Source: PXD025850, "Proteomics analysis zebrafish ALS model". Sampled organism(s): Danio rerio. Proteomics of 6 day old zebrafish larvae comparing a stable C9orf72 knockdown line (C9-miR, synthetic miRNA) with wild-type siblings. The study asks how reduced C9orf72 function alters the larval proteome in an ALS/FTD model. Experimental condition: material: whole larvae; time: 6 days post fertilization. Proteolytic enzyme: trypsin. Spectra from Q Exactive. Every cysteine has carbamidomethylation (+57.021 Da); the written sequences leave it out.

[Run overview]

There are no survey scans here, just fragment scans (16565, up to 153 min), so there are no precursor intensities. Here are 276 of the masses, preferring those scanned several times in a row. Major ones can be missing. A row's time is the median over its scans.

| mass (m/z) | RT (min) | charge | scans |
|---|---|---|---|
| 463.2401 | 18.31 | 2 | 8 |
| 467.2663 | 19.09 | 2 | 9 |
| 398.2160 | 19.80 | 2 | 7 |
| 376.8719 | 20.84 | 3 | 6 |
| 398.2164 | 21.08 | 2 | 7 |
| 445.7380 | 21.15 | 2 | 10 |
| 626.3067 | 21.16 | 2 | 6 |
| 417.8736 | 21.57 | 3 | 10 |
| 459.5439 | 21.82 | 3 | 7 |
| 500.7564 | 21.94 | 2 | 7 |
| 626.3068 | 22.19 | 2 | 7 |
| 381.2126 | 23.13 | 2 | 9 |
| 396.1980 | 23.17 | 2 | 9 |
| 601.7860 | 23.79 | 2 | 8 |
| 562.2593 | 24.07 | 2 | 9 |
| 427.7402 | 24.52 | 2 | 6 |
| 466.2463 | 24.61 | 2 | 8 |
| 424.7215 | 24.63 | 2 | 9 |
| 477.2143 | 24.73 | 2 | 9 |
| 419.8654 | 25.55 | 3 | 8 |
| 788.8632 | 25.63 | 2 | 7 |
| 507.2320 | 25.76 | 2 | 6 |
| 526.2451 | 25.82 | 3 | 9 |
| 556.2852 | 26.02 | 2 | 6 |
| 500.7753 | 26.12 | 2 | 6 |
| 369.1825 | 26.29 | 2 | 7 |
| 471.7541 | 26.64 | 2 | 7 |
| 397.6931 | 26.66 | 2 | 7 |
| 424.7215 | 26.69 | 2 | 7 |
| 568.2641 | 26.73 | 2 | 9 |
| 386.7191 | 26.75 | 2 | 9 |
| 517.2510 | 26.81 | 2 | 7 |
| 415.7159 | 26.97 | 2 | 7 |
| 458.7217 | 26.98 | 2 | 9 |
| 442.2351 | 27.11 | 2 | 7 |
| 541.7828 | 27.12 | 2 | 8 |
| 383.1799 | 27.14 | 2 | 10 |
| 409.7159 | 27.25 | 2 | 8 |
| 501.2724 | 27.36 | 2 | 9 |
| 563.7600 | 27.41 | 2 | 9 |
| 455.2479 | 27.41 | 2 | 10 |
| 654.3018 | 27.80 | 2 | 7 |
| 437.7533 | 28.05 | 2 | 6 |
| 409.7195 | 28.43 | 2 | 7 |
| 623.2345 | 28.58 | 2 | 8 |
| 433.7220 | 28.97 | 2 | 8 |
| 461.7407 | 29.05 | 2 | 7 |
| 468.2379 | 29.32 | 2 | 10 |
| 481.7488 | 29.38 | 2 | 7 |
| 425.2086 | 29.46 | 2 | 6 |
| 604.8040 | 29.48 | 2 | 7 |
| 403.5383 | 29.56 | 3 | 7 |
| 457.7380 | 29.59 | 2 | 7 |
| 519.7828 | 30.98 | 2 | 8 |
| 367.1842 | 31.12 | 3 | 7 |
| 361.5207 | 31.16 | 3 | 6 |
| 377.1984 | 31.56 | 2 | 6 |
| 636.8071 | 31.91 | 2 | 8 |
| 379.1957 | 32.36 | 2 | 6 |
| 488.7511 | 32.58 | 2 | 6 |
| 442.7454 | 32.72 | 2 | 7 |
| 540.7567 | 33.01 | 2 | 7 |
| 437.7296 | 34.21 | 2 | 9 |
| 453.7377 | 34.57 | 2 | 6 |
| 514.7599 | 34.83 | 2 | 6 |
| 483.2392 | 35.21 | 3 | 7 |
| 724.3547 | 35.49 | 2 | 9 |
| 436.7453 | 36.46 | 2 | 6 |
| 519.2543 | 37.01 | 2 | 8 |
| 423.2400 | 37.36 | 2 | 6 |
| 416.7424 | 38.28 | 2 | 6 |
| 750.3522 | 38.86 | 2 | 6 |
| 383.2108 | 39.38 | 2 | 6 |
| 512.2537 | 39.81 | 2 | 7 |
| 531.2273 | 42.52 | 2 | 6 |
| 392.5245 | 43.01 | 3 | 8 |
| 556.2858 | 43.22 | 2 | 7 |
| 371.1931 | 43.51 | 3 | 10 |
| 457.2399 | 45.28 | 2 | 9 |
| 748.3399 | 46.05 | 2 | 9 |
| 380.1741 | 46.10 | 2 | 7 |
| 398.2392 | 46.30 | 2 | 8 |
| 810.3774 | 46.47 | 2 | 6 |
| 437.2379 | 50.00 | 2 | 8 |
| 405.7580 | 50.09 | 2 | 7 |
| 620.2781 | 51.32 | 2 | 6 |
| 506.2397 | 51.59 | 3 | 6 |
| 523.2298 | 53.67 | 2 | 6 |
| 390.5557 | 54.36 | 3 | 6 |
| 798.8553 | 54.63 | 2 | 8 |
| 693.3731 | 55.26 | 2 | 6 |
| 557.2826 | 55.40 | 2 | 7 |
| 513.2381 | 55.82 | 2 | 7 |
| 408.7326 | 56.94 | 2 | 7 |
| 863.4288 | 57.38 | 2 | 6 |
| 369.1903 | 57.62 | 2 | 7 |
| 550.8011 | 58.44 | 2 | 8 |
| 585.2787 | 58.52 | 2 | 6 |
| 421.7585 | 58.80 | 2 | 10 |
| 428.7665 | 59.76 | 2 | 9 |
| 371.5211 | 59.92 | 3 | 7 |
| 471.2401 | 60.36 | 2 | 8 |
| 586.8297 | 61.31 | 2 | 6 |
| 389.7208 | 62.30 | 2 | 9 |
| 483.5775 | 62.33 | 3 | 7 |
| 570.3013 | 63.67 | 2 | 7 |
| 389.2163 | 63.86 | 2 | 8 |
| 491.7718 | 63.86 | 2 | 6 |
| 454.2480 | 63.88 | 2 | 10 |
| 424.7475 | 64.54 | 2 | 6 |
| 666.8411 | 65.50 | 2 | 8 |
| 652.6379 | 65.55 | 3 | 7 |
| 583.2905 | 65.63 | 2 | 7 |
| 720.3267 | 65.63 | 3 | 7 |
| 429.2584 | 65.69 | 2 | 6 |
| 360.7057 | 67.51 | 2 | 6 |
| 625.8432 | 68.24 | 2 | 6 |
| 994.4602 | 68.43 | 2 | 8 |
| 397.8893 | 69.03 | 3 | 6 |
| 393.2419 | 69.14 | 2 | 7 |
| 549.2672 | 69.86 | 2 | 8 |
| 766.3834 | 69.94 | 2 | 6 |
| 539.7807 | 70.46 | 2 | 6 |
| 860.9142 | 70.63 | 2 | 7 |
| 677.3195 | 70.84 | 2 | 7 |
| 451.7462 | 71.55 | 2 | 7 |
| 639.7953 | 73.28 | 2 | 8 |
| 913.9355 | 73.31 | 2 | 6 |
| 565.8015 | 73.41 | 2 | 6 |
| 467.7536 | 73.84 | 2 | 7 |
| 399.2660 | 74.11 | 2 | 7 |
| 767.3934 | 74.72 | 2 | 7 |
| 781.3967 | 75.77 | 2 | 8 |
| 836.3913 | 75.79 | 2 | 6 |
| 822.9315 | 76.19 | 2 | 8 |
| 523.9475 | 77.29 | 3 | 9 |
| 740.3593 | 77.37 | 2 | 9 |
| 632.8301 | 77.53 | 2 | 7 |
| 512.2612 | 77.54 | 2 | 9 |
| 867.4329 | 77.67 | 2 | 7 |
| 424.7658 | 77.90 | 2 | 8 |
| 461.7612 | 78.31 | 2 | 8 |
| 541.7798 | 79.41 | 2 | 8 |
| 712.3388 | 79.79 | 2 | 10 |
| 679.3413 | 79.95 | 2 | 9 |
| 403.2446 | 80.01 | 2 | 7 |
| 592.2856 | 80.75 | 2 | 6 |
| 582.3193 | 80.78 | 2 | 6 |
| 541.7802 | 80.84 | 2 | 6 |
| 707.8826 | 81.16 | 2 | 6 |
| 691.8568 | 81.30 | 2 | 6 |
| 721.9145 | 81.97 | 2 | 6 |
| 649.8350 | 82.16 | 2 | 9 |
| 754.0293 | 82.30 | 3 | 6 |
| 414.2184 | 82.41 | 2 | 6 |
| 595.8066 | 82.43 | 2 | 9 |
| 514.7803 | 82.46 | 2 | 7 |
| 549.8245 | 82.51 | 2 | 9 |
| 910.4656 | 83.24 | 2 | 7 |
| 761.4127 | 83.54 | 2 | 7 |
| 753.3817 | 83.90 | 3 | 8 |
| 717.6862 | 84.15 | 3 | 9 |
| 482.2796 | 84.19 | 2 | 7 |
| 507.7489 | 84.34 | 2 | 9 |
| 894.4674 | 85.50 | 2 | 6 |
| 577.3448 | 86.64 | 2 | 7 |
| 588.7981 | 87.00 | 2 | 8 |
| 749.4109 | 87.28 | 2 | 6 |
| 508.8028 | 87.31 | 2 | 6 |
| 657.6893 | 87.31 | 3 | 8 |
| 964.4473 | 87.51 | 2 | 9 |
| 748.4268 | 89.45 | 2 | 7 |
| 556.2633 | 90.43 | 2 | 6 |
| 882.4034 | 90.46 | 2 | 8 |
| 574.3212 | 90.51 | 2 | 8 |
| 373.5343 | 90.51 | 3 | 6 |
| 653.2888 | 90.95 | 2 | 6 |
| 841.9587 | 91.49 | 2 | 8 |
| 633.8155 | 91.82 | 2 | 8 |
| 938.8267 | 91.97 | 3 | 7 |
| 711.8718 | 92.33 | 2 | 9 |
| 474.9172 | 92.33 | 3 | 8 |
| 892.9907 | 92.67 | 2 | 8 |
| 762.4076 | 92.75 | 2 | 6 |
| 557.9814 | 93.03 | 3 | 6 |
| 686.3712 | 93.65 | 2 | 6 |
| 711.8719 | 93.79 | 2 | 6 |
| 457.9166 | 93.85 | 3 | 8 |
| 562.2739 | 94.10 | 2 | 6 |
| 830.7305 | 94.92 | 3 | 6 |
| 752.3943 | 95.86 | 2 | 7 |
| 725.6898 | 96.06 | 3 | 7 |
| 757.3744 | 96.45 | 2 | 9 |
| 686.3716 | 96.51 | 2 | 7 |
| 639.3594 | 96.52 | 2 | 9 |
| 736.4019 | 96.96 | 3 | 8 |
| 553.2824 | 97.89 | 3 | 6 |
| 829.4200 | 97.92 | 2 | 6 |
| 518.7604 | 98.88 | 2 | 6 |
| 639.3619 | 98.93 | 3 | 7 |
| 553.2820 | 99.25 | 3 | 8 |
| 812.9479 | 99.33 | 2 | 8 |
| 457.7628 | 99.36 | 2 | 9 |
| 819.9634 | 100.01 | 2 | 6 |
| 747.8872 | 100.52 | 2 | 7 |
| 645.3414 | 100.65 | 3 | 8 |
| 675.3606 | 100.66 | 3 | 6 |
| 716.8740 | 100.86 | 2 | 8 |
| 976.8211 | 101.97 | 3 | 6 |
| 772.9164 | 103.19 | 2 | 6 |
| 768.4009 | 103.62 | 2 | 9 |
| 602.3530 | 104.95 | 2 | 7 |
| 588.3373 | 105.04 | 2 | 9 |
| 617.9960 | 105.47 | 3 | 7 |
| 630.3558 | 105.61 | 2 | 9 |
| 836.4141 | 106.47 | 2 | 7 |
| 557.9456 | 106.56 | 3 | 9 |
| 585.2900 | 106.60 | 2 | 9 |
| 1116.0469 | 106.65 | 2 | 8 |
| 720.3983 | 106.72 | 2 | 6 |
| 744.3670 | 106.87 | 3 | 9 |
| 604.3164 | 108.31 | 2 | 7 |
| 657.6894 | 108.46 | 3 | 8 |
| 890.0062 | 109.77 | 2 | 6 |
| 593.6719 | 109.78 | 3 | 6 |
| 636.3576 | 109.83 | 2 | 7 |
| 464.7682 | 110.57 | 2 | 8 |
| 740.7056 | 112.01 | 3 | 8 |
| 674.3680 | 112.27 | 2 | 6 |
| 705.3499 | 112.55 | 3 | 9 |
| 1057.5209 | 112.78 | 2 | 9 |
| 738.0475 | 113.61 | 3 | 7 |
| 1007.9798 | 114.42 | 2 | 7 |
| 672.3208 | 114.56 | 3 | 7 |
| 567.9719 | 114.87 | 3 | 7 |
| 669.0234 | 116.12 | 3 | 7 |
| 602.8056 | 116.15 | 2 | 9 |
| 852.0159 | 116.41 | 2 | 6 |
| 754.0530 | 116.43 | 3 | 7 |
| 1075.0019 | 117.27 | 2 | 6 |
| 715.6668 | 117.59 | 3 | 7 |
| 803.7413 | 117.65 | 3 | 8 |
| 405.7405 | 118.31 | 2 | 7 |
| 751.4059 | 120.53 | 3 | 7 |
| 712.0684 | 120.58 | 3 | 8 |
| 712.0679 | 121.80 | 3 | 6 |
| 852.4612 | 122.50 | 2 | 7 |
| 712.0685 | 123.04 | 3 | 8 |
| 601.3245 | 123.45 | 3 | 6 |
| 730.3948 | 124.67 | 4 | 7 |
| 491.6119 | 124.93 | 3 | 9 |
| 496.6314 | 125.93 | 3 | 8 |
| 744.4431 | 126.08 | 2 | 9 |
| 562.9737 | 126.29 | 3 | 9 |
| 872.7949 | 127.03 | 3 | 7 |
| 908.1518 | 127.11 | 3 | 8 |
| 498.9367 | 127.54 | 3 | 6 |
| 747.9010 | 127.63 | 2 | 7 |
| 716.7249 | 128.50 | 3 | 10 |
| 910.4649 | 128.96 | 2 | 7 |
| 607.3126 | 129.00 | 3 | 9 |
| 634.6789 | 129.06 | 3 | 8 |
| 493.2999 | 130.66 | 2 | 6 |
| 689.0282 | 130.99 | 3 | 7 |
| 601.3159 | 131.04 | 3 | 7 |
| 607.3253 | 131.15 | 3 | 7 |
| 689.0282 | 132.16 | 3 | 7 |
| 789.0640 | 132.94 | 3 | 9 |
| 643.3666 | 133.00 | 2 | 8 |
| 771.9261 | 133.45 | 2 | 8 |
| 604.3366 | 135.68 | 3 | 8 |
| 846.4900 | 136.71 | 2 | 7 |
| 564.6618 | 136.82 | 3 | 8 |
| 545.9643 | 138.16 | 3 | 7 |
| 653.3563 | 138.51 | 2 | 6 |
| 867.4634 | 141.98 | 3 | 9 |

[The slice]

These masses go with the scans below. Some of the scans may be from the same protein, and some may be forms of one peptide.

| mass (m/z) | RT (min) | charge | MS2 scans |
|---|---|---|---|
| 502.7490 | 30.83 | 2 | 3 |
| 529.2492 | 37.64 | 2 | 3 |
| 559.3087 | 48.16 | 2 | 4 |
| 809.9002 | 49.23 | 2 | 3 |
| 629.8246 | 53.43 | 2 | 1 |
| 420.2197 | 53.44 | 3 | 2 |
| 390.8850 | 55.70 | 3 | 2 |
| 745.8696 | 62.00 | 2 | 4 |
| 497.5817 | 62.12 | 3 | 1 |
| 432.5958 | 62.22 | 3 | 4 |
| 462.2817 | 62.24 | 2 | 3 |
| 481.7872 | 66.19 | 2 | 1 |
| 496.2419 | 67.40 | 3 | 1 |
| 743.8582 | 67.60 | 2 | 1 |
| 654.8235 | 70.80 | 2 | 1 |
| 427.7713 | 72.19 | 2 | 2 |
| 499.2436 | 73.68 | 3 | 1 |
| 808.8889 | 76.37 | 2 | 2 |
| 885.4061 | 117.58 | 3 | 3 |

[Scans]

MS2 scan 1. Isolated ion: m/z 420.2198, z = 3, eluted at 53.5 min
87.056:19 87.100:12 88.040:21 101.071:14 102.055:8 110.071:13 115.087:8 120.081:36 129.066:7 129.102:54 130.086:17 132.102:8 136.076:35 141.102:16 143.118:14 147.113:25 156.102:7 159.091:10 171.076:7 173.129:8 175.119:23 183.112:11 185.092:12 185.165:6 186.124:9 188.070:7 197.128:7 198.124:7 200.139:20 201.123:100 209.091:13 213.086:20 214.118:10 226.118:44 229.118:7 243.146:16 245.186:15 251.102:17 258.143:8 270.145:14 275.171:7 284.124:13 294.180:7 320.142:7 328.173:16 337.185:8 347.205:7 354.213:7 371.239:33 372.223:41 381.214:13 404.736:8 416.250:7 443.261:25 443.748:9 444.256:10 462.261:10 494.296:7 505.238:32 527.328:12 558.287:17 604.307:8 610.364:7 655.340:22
Peak annotations: 87.056 a1, 88.040 imm(D), 101.071 imm(Q), 120.081 imm(F), 129.102 y1-H2O, 130.086 y1-NH3, 147.113 y1, 226.118 b2-NH3, 243.146 b2, 258.143 y2-NH3, 275.171 y2, 284.124 internal PDA, 328.173 y6 2+, 354.213 y3-H2O, 372.223 y3, 443.261 y4, 505.238 b4, 558.287 y5, 604.307 b5, 655.340 y6
Proposed peptide: NKFDVPDAPQK (near certain)
From: Titin isoform X4 (ttn.1, A0AC58GHI6)

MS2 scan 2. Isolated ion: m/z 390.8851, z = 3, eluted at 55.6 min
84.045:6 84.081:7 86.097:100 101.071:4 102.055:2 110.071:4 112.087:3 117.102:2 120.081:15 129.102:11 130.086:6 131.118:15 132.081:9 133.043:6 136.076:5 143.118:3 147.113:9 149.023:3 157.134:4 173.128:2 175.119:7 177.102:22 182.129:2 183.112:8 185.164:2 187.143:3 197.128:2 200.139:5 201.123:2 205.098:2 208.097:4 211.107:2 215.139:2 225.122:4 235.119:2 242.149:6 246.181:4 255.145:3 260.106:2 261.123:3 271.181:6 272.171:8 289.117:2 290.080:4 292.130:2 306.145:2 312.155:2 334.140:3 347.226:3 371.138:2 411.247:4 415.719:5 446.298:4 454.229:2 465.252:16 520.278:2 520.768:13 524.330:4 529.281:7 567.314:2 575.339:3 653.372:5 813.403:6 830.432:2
Peak annotations: 84.045 imm(E-H2O), 86.097 imm(L/I), 101.071 imm(Q), 102.055 imm(E), 112.087 imm(R-NH3), 133.043 imm(C(cam)), 175.119 y1, 225.122 b2-NH3, 242.149 b2, 255.145 y2-NH3, 260.106 internal VC, 271.181 y4 2+, 272.171 y2, 290.080 internal CE, 411.247 y3-NH3, 415.719 y6 2+, 465.252 y7 2+, 520.278 y8-H2O 2+, 520.768 y8-NH3 2+, 524.330 y4-NH3, 529.281 y8 2+, 653.372 y5-NH3, 813.403 y6-NH3, 830.432 y6
Proposed peptide: LQVCEIRPR (near certain)
From: Titin isoform X4 (ttn.1, A0AC58GHI6)

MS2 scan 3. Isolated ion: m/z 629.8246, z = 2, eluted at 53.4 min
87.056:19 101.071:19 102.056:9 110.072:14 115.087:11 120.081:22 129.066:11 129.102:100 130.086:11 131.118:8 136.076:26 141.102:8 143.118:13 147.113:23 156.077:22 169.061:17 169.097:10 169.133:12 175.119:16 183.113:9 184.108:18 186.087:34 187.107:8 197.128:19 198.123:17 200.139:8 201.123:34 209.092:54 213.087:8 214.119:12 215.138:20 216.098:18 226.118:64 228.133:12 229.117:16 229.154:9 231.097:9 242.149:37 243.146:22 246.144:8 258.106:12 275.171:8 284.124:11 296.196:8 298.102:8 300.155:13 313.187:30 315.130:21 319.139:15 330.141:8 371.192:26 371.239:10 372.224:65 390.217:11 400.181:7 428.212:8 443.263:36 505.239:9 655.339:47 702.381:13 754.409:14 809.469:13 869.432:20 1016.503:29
Same neutral mass as scan 1, at another charge and at about the same time. Shared peaks include scan 1's b2, b4, y1, y2, y3, y4 and y6.
Peak annotations: 87.056 a1, 101.071 imm(Q), 120.081 imm(F), 129.102 y1-H2O, 130.086 y1-NH3, 147.113 y1, 226.118 b2-NH3, 243.146 b2, 275.171 y2, 284.124 internal PDA, 372.224 y3, 390.217 b3, 400.181 b7-NH3 2+, 443.263 y4, 505.239 b4, 655.339 y6, 754.409 y7, 869.432 y8, 1016.503 y9
Proposed peptide: NKFDVPDAPQK (near certain)
From: Titin isoform X4 (ttn.1, A0AC58GHI6)

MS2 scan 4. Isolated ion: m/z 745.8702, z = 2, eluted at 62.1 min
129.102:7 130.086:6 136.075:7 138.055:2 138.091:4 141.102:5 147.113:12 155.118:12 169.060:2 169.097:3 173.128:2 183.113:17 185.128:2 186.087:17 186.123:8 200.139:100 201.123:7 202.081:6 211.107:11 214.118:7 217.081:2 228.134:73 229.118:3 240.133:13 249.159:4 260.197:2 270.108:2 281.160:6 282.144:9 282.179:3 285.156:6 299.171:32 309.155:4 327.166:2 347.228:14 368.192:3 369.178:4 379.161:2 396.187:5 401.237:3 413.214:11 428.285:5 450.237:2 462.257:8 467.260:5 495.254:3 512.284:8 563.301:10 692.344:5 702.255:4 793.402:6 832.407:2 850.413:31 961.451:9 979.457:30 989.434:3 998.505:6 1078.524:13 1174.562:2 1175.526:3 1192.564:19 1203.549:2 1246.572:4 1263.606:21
Peak annotations: 129.102 y1-H2O, 130.086 y1-NH3, 147.113 y1, 173.128 internal SI-CO, 183.113 internal SI-H2O, 185.128 internal LA, 186.087 internal AN, 186.123 internal NV-CO, 200.139 a2, 201.123 internal SI, 211.107 b2-NH3, 214.118 internal NV, 217.081 internal TD, 228.134 b2, 229.118 internal VE, 260.197 y2, 281.160 b3-H2O, 282.144 b3-NH3, 285.156 internal ANV, 299.171 b3, 347.228 y3, 396.187 b4-NH3, 413.214 b4, 462.257 y4, 495.254 b5-NH3, 512.284 b5, 563.301 y5, 692.344 y6, 832.407 y8-H2O, 850.413 y8, 961.451 y9-H2O, 979.457 y9, 1078.524 y10, 1174.562 y11-H2O, 1192.564 y11, 1246.572 y12-NH3, 1263.606 y12
Proposed peptide: NLANVEGTETDSIK (near certain)
From: Titin isoform X4 (ttn.1, A0AC58GHI6)

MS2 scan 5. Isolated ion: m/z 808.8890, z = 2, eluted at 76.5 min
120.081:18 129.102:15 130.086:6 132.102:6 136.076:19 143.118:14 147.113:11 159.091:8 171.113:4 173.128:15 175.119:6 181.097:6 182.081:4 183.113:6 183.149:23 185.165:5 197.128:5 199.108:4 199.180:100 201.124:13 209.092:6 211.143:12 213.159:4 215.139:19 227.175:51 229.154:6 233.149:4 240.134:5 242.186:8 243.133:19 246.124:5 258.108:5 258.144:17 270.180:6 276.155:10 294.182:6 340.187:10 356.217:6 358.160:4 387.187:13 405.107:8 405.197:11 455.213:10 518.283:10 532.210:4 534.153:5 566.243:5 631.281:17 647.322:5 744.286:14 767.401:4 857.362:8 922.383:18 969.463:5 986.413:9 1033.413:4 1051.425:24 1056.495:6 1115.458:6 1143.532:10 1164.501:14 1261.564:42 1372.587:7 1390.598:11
Peak annotations: 129.102 y1-H2O, 130.086 y1-NH3, 147.113 y1, 183.149 internal PL-CO, 199.180 a2, 211.143 internal PL, 215.139 internal IE-CO, 227.175 b2, 243.133 internal IE, 258.144 y2-H2O, 276.155 y2, 340.187 internal IEP, 356.217 b3, 358.160 internal LED, 387.187 y3-H2O, 405.107 internal EDC, 405.197 y3, 455.213 internal PLED, 518.283 y4, 532.210 internal CEIE, 534.153 internal EDCE, 631.281 y10 2+, 647.322 y5, 744.286 internal PLEDCE, 922.383 y7, 1033.413 y8-H2O, 1051.425 y8, 1164.501 y9, 1261.564 y10, 1372.587 y11-H2O, 1390.598 y11
Proposed peptide: IIEPLEDCEIEEK (near certain)
From: Titin isoform X4 (ttn.1, A0AC58GHI6)

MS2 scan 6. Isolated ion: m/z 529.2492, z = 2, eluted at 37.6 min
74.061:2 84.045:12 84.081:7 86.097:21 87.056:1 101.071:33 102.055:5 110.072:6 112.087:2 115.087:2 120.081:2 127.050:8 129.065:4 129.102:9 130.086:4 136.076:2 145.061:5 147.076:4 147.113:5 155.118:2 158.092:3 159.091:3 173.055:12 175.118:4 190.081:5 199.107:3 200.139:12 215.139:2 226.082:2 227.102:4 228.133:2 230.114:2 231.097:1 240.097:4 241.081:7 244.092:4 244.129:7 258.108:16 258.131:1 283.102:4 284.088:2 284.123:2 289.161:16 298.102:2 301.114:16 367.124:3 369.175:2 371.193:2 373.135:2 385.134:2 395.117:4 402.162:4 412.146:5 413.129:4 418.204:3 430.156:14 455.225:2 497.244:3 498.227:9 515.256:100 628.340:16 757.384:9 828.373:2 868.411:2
Peak annotations: 84.045 imm(E-H2O), 86.097 imm(L/I), 101.071 imm(Q), 102.055 imm(E), 112.087 imm(R-NH3), 145.061 a2, 158.092 y1-NH3, 173.055 b2, 175.118 y1, 199.107 internal PE-CO, 227.102 internal PE, 230.114 internal QE-CO, 240.097 internal QE-H2O, 244.092 internal DQ, 258.108 internal QE, 258.131 y5 2+, 283.102 b3-H2O, 284.088 b3-NH3, 284.123 internal PEG, 289.161 y3, 301.114 b3, 371.193 internal QEI, 373.135 internal DQE, 402.162 a4, 412.146 b4-H2O, 413.129 b4-NH3, 418.204 y4, 430.156 b4, 497.244 y5-H2O, 498.227 y5-NH3, 515.256 y5, 628.340 y6, 757.384 y7, 868.411 y8-NH3
Proposed peptide: GDQEIPEGGR (near certain)
From: Titin isoform X4 (ttn.1, A0AC58GHI6)

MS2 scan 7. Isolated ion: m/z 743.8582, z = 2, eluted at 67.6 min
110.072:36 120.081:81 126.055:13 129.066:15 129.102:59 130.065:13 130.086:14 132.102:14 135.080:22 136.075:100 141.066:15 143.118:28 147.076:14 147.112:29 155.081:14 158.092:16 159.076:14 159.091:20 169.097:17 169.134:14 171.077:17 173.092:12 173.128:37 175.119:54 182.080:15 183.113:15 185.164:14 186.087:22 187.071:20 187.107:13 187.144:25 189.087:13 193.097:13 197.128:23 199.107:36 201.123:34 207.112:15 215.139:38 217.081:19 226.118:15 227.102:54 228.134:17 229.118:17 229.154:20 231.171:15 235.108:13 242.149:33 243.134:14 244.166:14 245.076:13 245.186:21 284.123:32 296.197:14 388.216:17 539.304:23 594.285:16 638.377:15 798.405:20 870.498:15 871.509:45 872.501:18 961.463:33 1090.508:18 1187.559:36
Peak annotations: 110.072 imm(H), 136.075 imm(Y), 158.092 y1-NH3, 159.076 a2, 175.119 y1, 187.071 b2, 228.134 internal GGL, 539.304 y5, 594.285 y10 2+, 638.377 y6, 798.405 y7, 961.463 y8, 1090.508 y9, 1187.559 y10
Proposed peptide: ADIPEYCVGGLHR (near certain)
From: Titin isoform X4 (ttn.1, A0AC58GHI6)

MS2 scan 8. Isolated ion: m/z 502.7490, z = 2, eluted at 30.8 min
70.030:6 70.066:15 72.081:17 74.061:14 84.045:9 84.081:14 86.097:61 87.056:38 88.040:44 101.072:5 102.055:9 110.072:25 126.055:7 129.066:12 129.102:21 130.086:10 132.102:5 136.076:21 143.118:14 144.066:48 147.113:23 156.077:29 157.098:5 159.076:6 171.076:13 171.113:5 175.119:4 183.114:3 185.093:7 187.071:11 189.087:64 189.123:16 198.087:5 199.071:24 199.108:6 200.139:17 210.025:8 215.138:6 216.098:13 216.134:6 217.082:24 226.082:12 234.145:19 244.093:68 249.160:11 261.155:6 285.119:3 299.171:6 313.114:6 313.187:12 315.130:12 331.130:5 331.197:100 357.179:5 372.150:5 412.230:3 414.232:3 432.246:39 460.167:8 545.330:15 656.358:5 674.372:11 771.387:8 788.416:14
Peak annotations: 70.066 imm(P), 74.061 imm(T), 84.045 imm(E-H2O), 84.081 imm(K-NH3), 86.097 imm(L/I), 87.056 imm(N), 88.040 a1, 102.055 imm(E), 129.102 y1-H2O, 130.086 y1-NH3, 147.113 y1, 157.098 internal PS-CO, 171.113 internal TP-CO, 185.093 internal PS, 189.087 a2, 198.087 internal TN-H2O, 199.071 b2-H2O, 199.108 internal TP, 215.138 internal IT, 216.098 internal TN, 216.134 y2-H2O, 217.082 b2, 226.082 internal NE-H2O, 234.145 y2, 244.093 internal NE, 313.114 b3-H2O, 313.187 y3-H2O, 331.197 y3, 357.179 internal NEI, 414.232 y4-H2O, 432.246 y4, 460.167 b4, 545.330 y5, 656.358 y6-H2O, 674.372 y6, 771.387 y7-NH3, 788.416 y7
Proposed peptide: DTNEITPSK (near certain)
From: Titin isoform X4 (ttn.1, A0AC58GHI6)

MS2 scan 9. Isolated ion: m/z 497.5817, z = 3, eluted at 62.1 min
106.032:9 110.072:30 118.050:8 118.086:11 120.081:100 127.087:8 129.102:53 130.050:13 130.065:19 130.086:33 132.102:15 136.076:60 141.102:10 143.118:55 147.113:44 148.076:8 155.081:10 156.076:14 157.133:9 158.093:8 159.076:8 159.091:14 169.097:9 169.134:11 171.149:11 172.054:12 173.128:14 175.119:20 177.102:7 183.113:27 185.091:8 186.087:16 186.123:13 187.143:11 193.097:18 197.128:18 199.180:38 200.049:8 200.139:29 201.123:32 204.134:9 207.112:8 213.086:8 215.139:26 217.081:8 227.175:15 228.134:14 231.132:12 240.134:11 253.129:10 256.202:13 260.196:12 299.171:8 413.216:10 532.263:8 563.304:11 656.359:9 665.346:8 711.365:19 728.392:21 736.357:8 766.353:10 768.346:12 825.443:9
Same neutral mass as scan 4, in a different charge state and at about the same time. The peaks in common include that scan's b2, b3, b4, y1, y2 and y5.
Peak annotations: 129.102 y1-H2O, 130.086 y1-NH3, 147.113 y1, 200.139 a2, 228.134 b2, 260.196 y2, 299.171 b3, 413.216 b4, 563.304 y5
Proposed peptide: NLANVEGTETDSIK (very likely)
From: Titin isoform X4 (ttn.1, A0AC58GHI6)

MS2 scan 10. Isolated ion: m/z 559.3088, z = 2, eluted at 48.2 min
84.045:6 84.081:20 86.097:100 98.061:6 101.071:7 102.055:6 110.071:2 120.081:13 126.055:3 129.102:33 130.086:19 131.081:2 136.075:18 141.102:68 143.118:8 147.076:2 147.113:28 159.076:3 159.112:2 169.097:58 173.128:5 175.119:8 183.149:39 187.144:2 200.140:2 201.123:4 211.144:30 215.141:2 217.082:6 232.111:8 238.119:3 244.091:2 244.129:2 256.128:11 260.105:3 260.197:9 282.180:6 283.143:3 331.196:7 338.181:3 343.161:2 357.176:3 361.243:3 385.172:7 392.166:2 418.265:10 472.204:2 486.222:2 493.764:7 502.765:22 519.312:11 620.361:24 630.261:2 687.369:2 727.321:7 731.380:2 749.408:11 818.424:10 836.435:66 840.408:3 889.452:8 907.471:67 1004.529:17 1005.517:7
Peak annotations: 84.045 imm(E-H2O), 84.081 imm(K-NH3), 86.097 imm(L/I), 102.055 imm(E), 129.102 y1-H2O, 130.086 y1-NH3, 131.081 internal AS-CO, 141.102 internal PA-CO, 147.113 y1, 159.076 internal AS, 169.097 internal PA, 183.149 a2, 187.144 internal TL-CO, 211.144 b2, 215.141 internal TL, 217.082 internal SE, 238.119 internal PAS-H2O, 256.128 internal PAS, 260.197 y2, 282.180 b3, 361.243 y3, 385.172 internal PASE, 418.265 y4, 486.222 internal PASET, 493.764 y10-H2O 2+, 502.765 y10 2+, 519.312 y5, 620.361 y6, 749.408 y7, 818.424 y8-H2O, 836.435 y8, 840.408 b9-H2O, 907.471 y9, 1004.529 y10
Proposed peptide: LPASETTGTLK (near certain)
From: Titin isoform X4 (ttn.1, A0AC58GHI6)

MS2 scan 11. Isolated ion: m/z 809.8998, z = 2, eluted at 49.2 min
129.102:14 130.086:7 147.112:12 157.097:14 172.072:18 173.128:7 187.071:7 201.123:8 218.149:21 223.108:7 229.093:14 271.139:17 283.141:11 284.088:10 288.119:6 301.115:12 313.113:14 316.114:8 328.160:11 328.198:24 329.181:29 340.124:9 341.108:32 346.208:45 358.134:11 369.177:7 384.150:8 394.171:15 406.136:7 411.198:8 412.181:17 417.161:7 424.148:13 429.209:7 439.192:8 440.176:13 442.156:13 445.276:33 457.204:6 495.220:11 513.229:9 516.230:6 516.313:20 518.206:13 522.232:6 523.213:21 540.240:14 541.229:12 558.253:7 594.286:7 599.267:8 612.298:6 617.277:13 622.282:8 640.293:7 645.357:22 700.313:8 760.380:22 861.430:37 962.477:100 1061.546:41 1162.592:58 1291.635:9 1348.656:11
Peak annotations: 129.102 a2, 130.086 y1-NH3, 147.112 y1, 157.097 b2, 172.072 internal GN, 187.071 internal GE, 201.123 y2-NH3, 218.149 y2, 229.093 internal GNG, 271.139 b3, 288.119 internal GET, 301.115 internal NGE, 316.114 internal DEA, 328.160 b4, 328.198 y3-H2O, 329.181 y3-NH3, 346.208 y3, 358.134 internal GNGE, 417.161 internal TDEA, 429.209 a5, 439.192 b5-H2O, 440.176 b5-NH3, 445.276 y4, 457.204 b5, 516.313 y5, 540.240 b6-H2O, 541.229 b6-NH3, 558.253 b6, 640.293 b7-NH3, 645.357 y6, 760.380 y7, 861.430 y8, 962.477 y9, 1061.546 y10, 1162.592 y11, 1291.635 y12, 1348.656 y13
Proposed peptide: VGNGETVTTDEAVQAK (near certain)
From: Titin isoform X4 (ttn.1, A0AC58GHI6)

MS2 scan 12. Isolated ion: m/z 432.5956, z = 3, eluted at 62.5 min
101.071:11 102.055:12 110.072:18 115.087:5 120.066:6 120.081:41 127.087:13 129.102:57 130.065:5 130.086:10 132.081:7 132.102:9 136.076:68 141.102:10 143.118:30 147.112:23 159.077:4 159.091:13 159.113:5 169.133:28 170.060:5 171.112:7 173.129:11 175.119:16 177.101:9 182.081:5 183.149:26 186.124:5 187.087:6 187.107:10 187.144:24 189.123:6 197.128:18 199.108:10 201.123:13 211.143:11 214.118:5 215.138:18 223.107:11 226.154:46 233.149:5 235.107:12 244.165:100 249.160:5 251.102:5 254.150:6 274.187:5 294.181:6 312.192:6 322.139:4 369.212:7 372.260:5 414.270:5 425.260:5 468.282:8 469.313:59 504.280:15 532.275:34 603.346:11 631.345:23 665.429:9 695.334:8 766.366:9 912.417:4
Peak annotations: 129.102 y1-H2O, 130.086 y1-NH3, 136.076 imm(Y), 147.112 y1, 169.133 a2, 197.128 b2, 226.154 y2-H2O, 244.165 y2, 294.181 internal PVP, 312.192 internal PIT, 322.139 internal TGY, 369.212 internal PITG, 372.260 y3, 468.282 b5, 469.313 y4, 532.275 internal PITGY, 603.346 a6, 631.345 b6, 665.429 y6
Proposed peptide: VPITGYPVPKPK (near certain)
From: Titin isoform X4 (ttn.1, A0AC58GHI6)

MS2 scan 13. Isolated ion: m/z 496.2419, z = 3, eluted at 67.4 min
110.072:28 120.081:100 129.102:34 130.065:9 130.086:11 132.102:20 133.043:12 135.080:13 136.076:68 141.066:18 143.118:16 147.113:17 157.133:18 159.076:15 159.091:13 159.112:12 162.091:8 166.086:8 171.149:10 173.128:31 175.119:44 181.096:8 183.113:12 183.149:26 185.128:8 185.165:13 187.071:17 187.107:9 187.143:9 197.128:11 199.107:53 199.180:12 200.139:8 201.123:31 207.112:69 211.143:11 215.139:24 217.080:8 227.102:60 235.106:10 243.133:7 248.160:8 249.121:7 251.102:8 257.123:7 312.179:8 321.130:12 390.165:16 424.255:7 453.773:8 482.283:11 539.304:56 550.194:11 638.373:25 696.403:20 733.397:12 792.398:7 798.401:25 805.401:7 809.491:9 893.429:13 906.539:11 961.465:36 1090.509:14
The same neutral mass as scan 7, at another charge and at about the same time. The peaks in common include scan 7's b2, y1, y5, y6, y7, y8 and y9.
Peak annotations: 110.072 imm(H), 133.043 imm(C(cam)), 136.076 imm(Y), 159.076 a2, 175.119 y1, 187.071 b2, 312.179 y2, 390.165 internal PEY, 482.283 y4, 539.304 y5, 550.194 internal PEYC, 638.373 y6, 798.401 y7, 961.465 y8, 1090.509 y9
Proposed peptide: ADIPEYCVGGLHR (near certain)
From: Titin isoform X4 (ttn.1, A0AC58GHI6)

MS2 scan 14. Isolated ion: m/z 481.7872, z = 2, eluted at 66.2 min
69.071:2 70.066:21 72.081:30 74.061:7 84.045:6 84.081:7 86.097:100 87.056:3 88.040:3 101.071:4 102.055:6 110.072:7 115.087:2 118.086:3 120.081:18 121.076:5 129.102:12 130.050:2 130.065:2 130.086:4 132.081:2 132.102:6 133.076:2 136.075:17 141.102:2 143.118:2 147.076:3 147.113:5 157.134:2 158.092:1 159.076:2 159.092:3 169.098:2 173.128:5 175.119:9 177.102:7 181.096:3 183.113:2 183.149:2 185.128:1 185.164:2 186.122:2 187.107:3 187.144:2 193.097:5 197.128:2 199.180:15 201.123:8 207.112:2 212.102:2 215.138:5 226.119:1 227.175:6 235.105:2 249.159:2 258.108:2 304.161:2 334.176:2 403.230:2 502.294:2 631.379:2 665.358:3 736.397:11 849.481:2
Peak annotations: 72.081 imm(V), 84.045 imm(E-H2O), 86.097 imm(L/I), 102.055 imm(E), 136.075 imm(Y), 157.134 internal LA-CO, 158.092 y1-NH3, 175.119 y1, 185.128 internal LA, 199.180 a2, 207.112 internal AY-CO, 227.175 b2, 235.105 internal AY, 304.161 y2, 334.176 internal AYV, 403.230 y3, 502.294 y4, 665.358 y5, 736.397 y6, 849.481 y7
Proposed peptide: ILAYVVER (near certain)
From: Titin isoform X4 (ttn.1, A0AC58GHI6)

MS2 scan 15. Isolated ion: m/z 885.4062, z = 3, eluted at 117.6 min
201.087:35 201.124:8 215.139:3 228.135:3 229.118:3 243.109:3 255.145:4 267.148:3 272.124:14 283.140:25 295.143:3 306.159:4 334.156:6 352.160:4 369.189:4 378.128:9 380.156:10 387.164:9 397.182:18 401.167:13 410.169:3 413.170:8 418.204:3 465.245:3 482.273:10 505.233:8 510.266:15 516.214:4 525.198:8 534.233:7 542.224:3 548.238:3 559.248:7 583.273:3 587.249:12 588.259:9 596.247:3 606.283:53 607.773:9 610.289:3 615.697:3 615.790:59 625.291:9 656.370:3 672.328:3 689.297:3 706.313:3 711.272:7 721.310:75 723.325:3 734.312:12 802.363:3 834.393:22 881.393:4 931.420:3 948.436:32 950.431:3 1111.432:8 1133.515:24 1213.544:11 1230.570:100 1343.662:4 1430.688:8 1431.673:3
Peak annotations: 201.087 b2, 201.124 internal IS, 228.135 internal NI, 229.118 internal DI, 243.109 internal QN, 267.148 internal FF-CO, 272.124 b3, 283.140 internal PGQ, 295.143 internal FF, 306.159 internal WF-CO, 334.156 internal WF, 378.128 internal FDD, 387.164 internal AEW, 397.182 internal PGQN, 401.167 b4, 410.169 internal FFD, 418.204 y3, 505.233 y4, 510.266 internal PGQNI, 525.198 internal FFDD, 534.233 internal AEWF, 559.248 a5, 587.249 b5, 596.247 internal WFFD, 606.283 y5, 615.790 y11 2+, 625.291 internal PGQNID, 672.328 y12 2+, 721.310 y6, 734.312 b6, 834.393 y7, 931.420 y8-NH3, 948.436 y8, 1111.432 b9, 1133.515 y10, 1213.544 y11-NH3, 1230.570 y11, 1343.662 y12, 1430.688 y13
Proposed peptide: AEAEWFFDDISLPGQNIDTSNER (near certain)
From: Titin isoform X4 (ttn.1, A0AC58GHI6)

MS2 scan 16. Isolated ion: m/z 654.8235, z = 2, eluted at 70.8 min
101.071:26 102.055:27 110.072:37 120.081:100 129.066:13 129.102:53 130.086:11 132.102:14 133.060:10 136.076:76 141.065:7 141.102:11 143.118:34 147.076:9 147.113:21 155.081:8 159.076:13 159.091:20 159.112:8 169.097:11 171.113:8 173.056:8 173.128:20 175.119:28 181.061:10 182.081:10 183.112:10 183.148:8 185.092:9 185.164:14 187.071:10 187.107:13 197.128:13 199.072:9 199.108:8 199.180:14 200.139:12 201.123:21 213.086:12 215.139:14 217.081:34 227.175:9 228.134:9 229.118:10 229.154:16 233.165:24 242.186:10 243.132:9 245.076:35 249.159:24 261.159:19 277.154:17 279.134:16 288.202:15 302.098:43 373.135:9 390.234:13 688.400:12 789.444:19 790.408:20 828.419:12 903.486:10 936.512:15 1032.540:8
Peak annotations: 102.055 imm(E), 120.081 imm(F), 129.102 y1-H2O, 130.086 y1-NH3, 147.113 y1, 217.081 a2, 229.154 y2-NH3, 245.076 b2, 302.098 b3, 373.135 b4, 390.234 y4, 688.400 y7, 789.444 y8, 936.512 y9
Proposed peptide: DEGAFTANIGSVK (near certain)
From: Titin isoform X4 (ttn.1, A0AC58GHI6)

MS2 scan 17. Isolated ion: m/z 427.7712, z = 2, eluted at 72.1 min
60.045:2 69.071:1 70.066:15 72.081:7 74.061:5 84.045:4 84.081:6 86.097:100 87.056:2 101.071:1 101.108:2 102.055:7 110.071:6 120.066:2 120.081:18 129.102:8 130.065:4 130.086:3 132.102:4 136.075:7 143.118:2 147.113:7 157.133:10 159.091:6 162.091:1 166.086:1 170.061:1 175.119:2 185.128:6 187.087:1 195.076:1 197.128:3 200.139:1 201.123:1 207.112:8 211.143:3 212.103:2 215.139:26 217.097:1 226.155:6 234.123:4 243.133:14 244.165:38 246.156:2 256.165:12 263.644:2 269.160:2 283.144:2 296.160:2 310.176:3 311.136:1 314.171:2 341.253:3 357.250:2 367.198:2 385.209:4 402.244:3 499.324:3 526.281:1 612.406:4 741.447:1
Peak annotations: 70.066 imm(P), 84.045 imm(E-H2O), 84.081 imm(K-NH3), 86.097 imm(L/I), 101.108 imm(K), 102.055 imm(E), 129.102 y1-H2O, 130.086 y1-NH3, 147.113 y1, 157.133 internal LA-CO, 185.128 internal LA, 211.143 internal IP, 215.139 a2, 226.155 y2-H2O, 243.133 b2, 244.165 y2, 256.165 internal LAA, 296.160 internal ELA-H2O, 314.171 internal ELA, 357.250 y3, 385.209 internal ELAA, 499.324 y5, 612.406 y6, 741.447 y7
Proposed peptide: LELAAIPK (near certain)
From: Titin isoform X4 (ttn.1, A0AC58GHI6)

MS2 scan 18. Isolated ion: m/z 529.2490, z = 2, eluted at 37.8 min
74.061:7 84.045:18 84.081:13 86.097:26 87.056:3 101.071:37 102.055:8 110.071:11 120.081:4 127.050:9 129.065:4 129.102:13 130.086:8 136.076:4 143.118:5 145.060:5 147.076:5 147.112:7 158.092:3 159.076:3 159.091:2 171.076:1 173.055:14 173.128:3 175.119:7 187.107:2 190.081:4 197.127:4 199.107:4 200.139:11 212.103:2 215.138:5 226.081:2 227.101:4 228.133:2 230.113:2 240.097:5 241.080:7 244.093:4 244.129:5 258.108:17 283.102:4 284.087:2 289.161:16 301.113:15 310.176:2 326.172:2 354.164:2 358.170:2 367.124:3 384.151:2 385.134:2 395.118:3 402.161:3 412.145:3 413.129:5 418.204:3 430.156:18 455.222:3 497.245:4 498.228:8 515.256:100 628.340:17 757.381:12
Same precursor as scan 6 and at about the same time. Recurring here: scan 6's b3, b4, y1, y3, y4, y5, y6 and y7.
Peak annotations: 84.045 imm(E-H2O), 86.097 imm(L/I), 101.071 imm(Q), 102.055 imm(E), 145.060 a2, 158.092 y1-NH3, 173.055 b2, 175.119 y1, 199.107 internal PE-CO, 227.101 internal PE, 230.113 internal QE-CO, 240.097 internal QE-H2O, 244.093 internal DQ, 258.108 internal QE, 283.102 b3-H2O, 284.087 b3-NH3, 289.161 y3, 301.113 b3, 402.161 a4, 412.145 b4-H2O, 413.129 b4-NH3, 418.204 y4, 430.156 b4, 497.245 y5-H2O, 498.228 y5-NH3, 515.256 y5, 628.340 y6, 757.381 y7
Proposed peptide: GDQEIPEGGR (near certain)
From: Titin isoform X4 (ttn.1, A0AC58GHI6)

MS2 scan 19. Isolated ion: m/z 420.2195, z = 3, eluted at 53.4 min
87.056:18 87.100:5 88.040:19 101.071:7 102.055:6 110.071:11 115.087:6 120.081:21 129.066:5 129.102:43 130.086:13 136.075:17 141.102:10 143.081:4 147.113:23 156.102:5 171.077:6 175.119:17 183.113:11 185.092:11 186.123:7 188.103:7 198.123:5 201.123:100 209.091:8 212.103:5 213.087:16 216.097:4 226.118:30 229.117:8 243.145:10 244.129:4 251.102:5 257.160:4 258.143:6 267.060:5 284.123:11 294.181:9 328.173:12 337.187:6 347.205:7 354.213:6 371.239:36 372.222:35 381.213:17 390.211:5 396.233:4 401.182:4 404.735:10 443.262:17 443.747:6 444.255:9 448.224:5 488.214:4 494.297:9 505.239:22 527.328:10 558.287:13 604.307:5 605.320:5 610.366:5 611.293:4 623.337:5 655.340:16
The same precursor as scan 1 and at about the same time. Shared peaks include that scan's b4, b5, y1, y3, y4, y5, y6 and y6 2+.
Peak annotations: 87.056 a1, 88.040 imm(D), 101.071 imm(Q), 120.081 imm(F), 129.102 y1-H2O, 130.086 y1-NH3, 147.113 y1, 226.118 b2-NH3, 243.145 b2, 257.160 y2-H2O, 258.143 y2-NH3, 284.123 internal PDA, 328.173 y6 2+, 354.213 y3-H2O, 372.222 y3, 390.211 b3, 443.262 y4, 488.214 b4-NH3, 505.239 b4, 558.287 y5, 604.307 b5, 655.340 y6
Proposed peptide: NKFDVPDAPQK (near certain)
From: Titin isoform X4 (ttn.1, A0AC58GHI6)

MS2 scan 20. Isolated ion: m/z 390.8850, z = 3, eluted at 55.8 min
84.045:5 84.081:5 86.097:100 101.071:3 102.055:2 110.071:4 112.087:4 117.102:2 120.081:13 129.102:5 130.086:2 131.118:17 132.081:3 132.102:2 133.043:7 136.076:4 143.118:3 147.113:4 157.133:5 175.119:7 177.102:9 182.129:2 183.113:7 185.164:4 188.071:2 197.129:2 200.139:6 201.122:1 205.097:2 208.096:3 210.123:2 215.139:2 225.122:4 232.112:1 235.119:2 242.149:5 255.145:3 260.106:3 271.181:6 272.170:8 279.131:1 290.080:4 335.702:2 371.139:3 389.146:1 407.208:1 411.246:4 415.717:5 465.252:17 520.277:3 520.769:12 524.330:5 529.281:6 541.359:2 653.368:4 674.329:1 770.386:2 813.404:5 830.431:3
Same precursor as scan 2 and at about the same time. Recurring here: scan 2's b2, y1, y2, y4 2+, y6, y6 2+, y7 2+ and y8 2+.
Peak annotations: 84.045 imm(E-H2O), 86.097 imm(L/I), 101.071 imm(Q), 102.055 imm(E), 112.087 imm(R-NH3), 133.043 imm(C(cam)), 175.119 y1, 225.122 b2-NH3, 232.112 internal VC-CO, 242.149 b2, 255.145 y2-NH3, 260.106 internal VC, 271.181 y4 2+, 272.170 y2, 290.080 internal CE, 335.702 y5 2+, 371.139 internal VCE-H2O, 389.146 internal VCE, 407.208 y6-NH3 2+, 411.246 y3-NH3, 415.717 y6 2+, 465.252 y7 2+, 520.277 y8-H2O 2+, 520.769 y8-NH3 2+, 524.330 y4-NH3, 529.281 y8 2+, 541.359 y4, 653.368 y5-NH3, 813.404 y6-NH3, 830.431 y6
Proposed peptide: LQVCEIRPR (near certain)
From: Titin isoform X4 (ttn.1, A0AC58GHI6)

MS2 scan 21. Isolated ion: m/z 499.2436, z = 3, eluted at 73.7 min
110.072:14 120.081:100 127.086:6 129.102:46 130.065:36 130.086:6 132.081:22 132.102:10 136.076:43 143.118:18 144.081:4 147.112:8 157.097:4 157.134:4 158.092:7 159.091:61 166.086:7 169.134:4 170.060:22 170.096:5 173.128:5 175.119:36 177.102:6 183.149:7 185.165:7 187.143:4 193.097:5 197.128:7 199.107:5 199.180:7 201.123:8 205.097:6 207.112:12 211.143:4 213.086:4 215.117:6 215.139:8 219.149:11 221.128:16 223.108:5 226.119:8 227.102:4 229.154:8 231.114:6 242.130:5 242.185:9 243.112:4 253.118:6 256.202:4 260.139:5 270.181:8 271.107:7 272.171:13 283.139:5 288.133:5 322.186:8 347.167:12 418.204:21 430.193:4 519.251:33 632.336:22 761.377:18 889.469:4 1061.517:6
Peak annotations: 120.081 imm(F), 158.092 y1-NH3, 159.091 imm(W), 175.119 y1, 260.139 a2, 288.133 b2, 347.167 y3, 418.204 y4, 430.193 internal GDKE, 519.251 y5, 632.336 y6, 761.377 y7, 889.469 y8, 1061.517 y10
Proposed peptide: WTFGDKELTAGDR (near certain)
From: Titin isoform X4 (ttn.1, A0AC58GHI6)

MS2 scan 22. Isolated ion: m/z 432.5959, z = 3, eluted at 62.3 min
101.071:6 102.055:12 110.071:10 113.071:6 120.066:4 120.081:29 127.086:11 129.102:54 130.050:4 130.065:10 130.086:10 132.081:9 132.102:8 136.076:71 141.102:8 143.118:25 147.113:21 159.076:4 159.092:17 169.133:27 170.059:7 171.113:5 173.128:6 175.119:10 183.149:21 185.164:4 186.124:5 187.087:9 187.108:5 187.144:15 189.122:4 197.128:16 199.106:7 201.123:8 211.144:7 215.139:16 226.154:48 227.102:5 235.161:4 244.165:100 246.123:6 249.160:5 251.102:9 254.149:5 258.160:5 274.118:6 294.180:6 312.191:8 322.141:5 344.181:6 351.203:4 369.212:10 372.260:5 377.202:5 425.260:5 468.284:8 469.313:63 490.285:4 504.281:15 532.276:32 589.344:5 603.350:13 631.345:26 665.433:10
Same precursor as scan 12 and at about the same time. Recurring here: that scan's b2, b5, b6, y1, y2, y3, y4 and y6.
Peak annotations: 129.102 y1-H2O, 130.086 y1-NH3, 136.076 imm(Y), 147.113 y1, 169.133 a2, 197.128 b2, 226.154 y2-H2O, 235.161 y4 2+, 244.165 y2, 294.180 internal PVP, 312.191 internal PIT, 322.141 internal TGY, 369.212 internal PITG, 372.260 y3, 468.284 b5, 469.313 y4, 532.276 internal PITGY, 603.350 a6, 631.345 b6, 665.433 y6
Proposed peptide: VPITGYPVPKPK (near certain)
From: Titin isoform X4 (ttn.1, A0AC58GHI6)

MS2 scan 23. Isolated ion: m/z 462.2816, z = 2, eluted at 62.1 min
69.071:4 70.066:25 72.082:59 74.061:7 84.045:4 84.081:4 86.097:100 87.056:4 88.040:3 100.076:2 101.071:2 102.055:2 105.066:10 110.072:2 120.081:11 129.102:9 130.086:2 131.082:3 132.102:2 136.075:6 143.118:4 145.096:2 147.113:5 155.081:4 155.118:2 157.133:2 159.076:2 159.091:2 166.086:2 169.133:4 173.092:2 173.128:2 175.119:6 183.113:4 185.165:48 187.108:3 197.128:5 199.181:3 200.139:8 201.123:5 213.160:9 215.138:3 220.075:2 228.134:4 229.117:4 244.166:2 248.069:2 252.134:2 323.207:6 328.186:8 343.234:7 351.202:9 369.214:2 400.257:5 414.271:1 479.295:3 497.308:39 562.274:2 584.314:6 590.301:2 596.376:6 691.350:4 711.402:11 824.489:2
Peak annotations: 70.066 imm(P), 72.082 imm(V), 84.081 imm(K-NH3), 86.097 imm(L/I), 88.040 imm(D), 129.102 y1-H2O, 130.086 y1-NH3, 147.113 y1, 155.081 internal PG, 169.133 internal VP-CO, 185.165 a2, 197.128 internal VP, 201.123 internal ID-CO, 213.160 b2, 229.117 internal ID, 252.134 internal PGP, 328.186 b3, 343.234 y3, 351.202 internal VPGP, 400.257 y4, 497.308 y5, 596.376 y6, 711.402 y7, 824.489 y8
Proposed peptide: VIDVPGPVK (near certain)
From: Titin isoform X4 (ttn.1, A0AC58GHI6)

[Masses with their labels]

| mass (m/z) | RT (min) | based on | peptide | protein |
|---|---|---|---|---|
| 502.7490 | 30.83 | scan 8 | DTNEITPSK | ttn.1 |
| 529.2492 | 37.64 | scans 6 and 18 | GDQEIPEGGR | ttn.1 |
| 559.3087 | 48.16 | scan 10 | LPASETTGTLK | ttn.1 |
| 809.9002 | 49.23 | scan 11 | VGNGETVTTDEAVQAK | ttn.1 |
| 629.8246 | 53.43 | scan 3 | NKFDVPDAPQK | ttn.1 |
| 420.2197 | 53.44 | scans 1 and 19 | NKFDVPDAPQK | ttn.1 |
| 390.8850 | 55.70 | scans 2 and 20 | LQVCEIRPR | ttn.1 |
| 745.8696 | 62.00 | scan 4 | NLANVEGTETDSIK | ttn.1 |
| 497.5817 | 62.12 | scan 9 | NLANVEGTETDSIK | ttn.1 |
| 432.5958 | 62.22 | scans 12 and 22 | VPITGYPVPKPK | ttn.1 |
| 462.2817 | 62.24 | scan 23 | VIDVPGPVK | ttn.1 |
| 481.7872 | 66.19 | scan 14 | ILAYVVER | ttn.1 |
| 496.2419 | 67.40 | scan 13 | ADIPEYCVGGLHR | ttn.1 |
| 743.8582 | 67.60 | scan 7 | ADIPEYCVGGLHR | ttn.1 |
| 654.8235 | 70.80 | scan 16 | DEGAFTANIGSVK | ttn.1 |
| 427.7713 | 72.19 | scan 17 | LELAAIPK | ttn.1 |
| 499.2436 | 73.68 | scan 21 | WTFGDKELTAGDR | ttn.1 |
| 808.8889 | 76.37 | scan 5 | IIEPLEDCEIEEK | ttn.1 |
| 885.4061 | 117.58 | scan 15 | AEAEWFFDDISLPGQNIDTSNER | ttn.1 |

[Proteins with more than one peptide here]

- Scans 1, 2, 3, 4, 5, 6, 7, 8, 9, 10, 11, 12, 13, 14, 15, 16, 17, 18, 19, 20, 21, 22 and 23: 16 peptides of Titin isoform X4 (ttn.1, A0AC58GHI6). These scans cover residues 6294-6302, 6709-6722, 6739-6748, 6777-6787, 6858-6870, 6977-6989, 7209-7217, 7235-7242, 7270-7292, 7327-7335, 7362-7369, 7384-7396, 7410-7436 and 7656-7680 of its 27519 residues.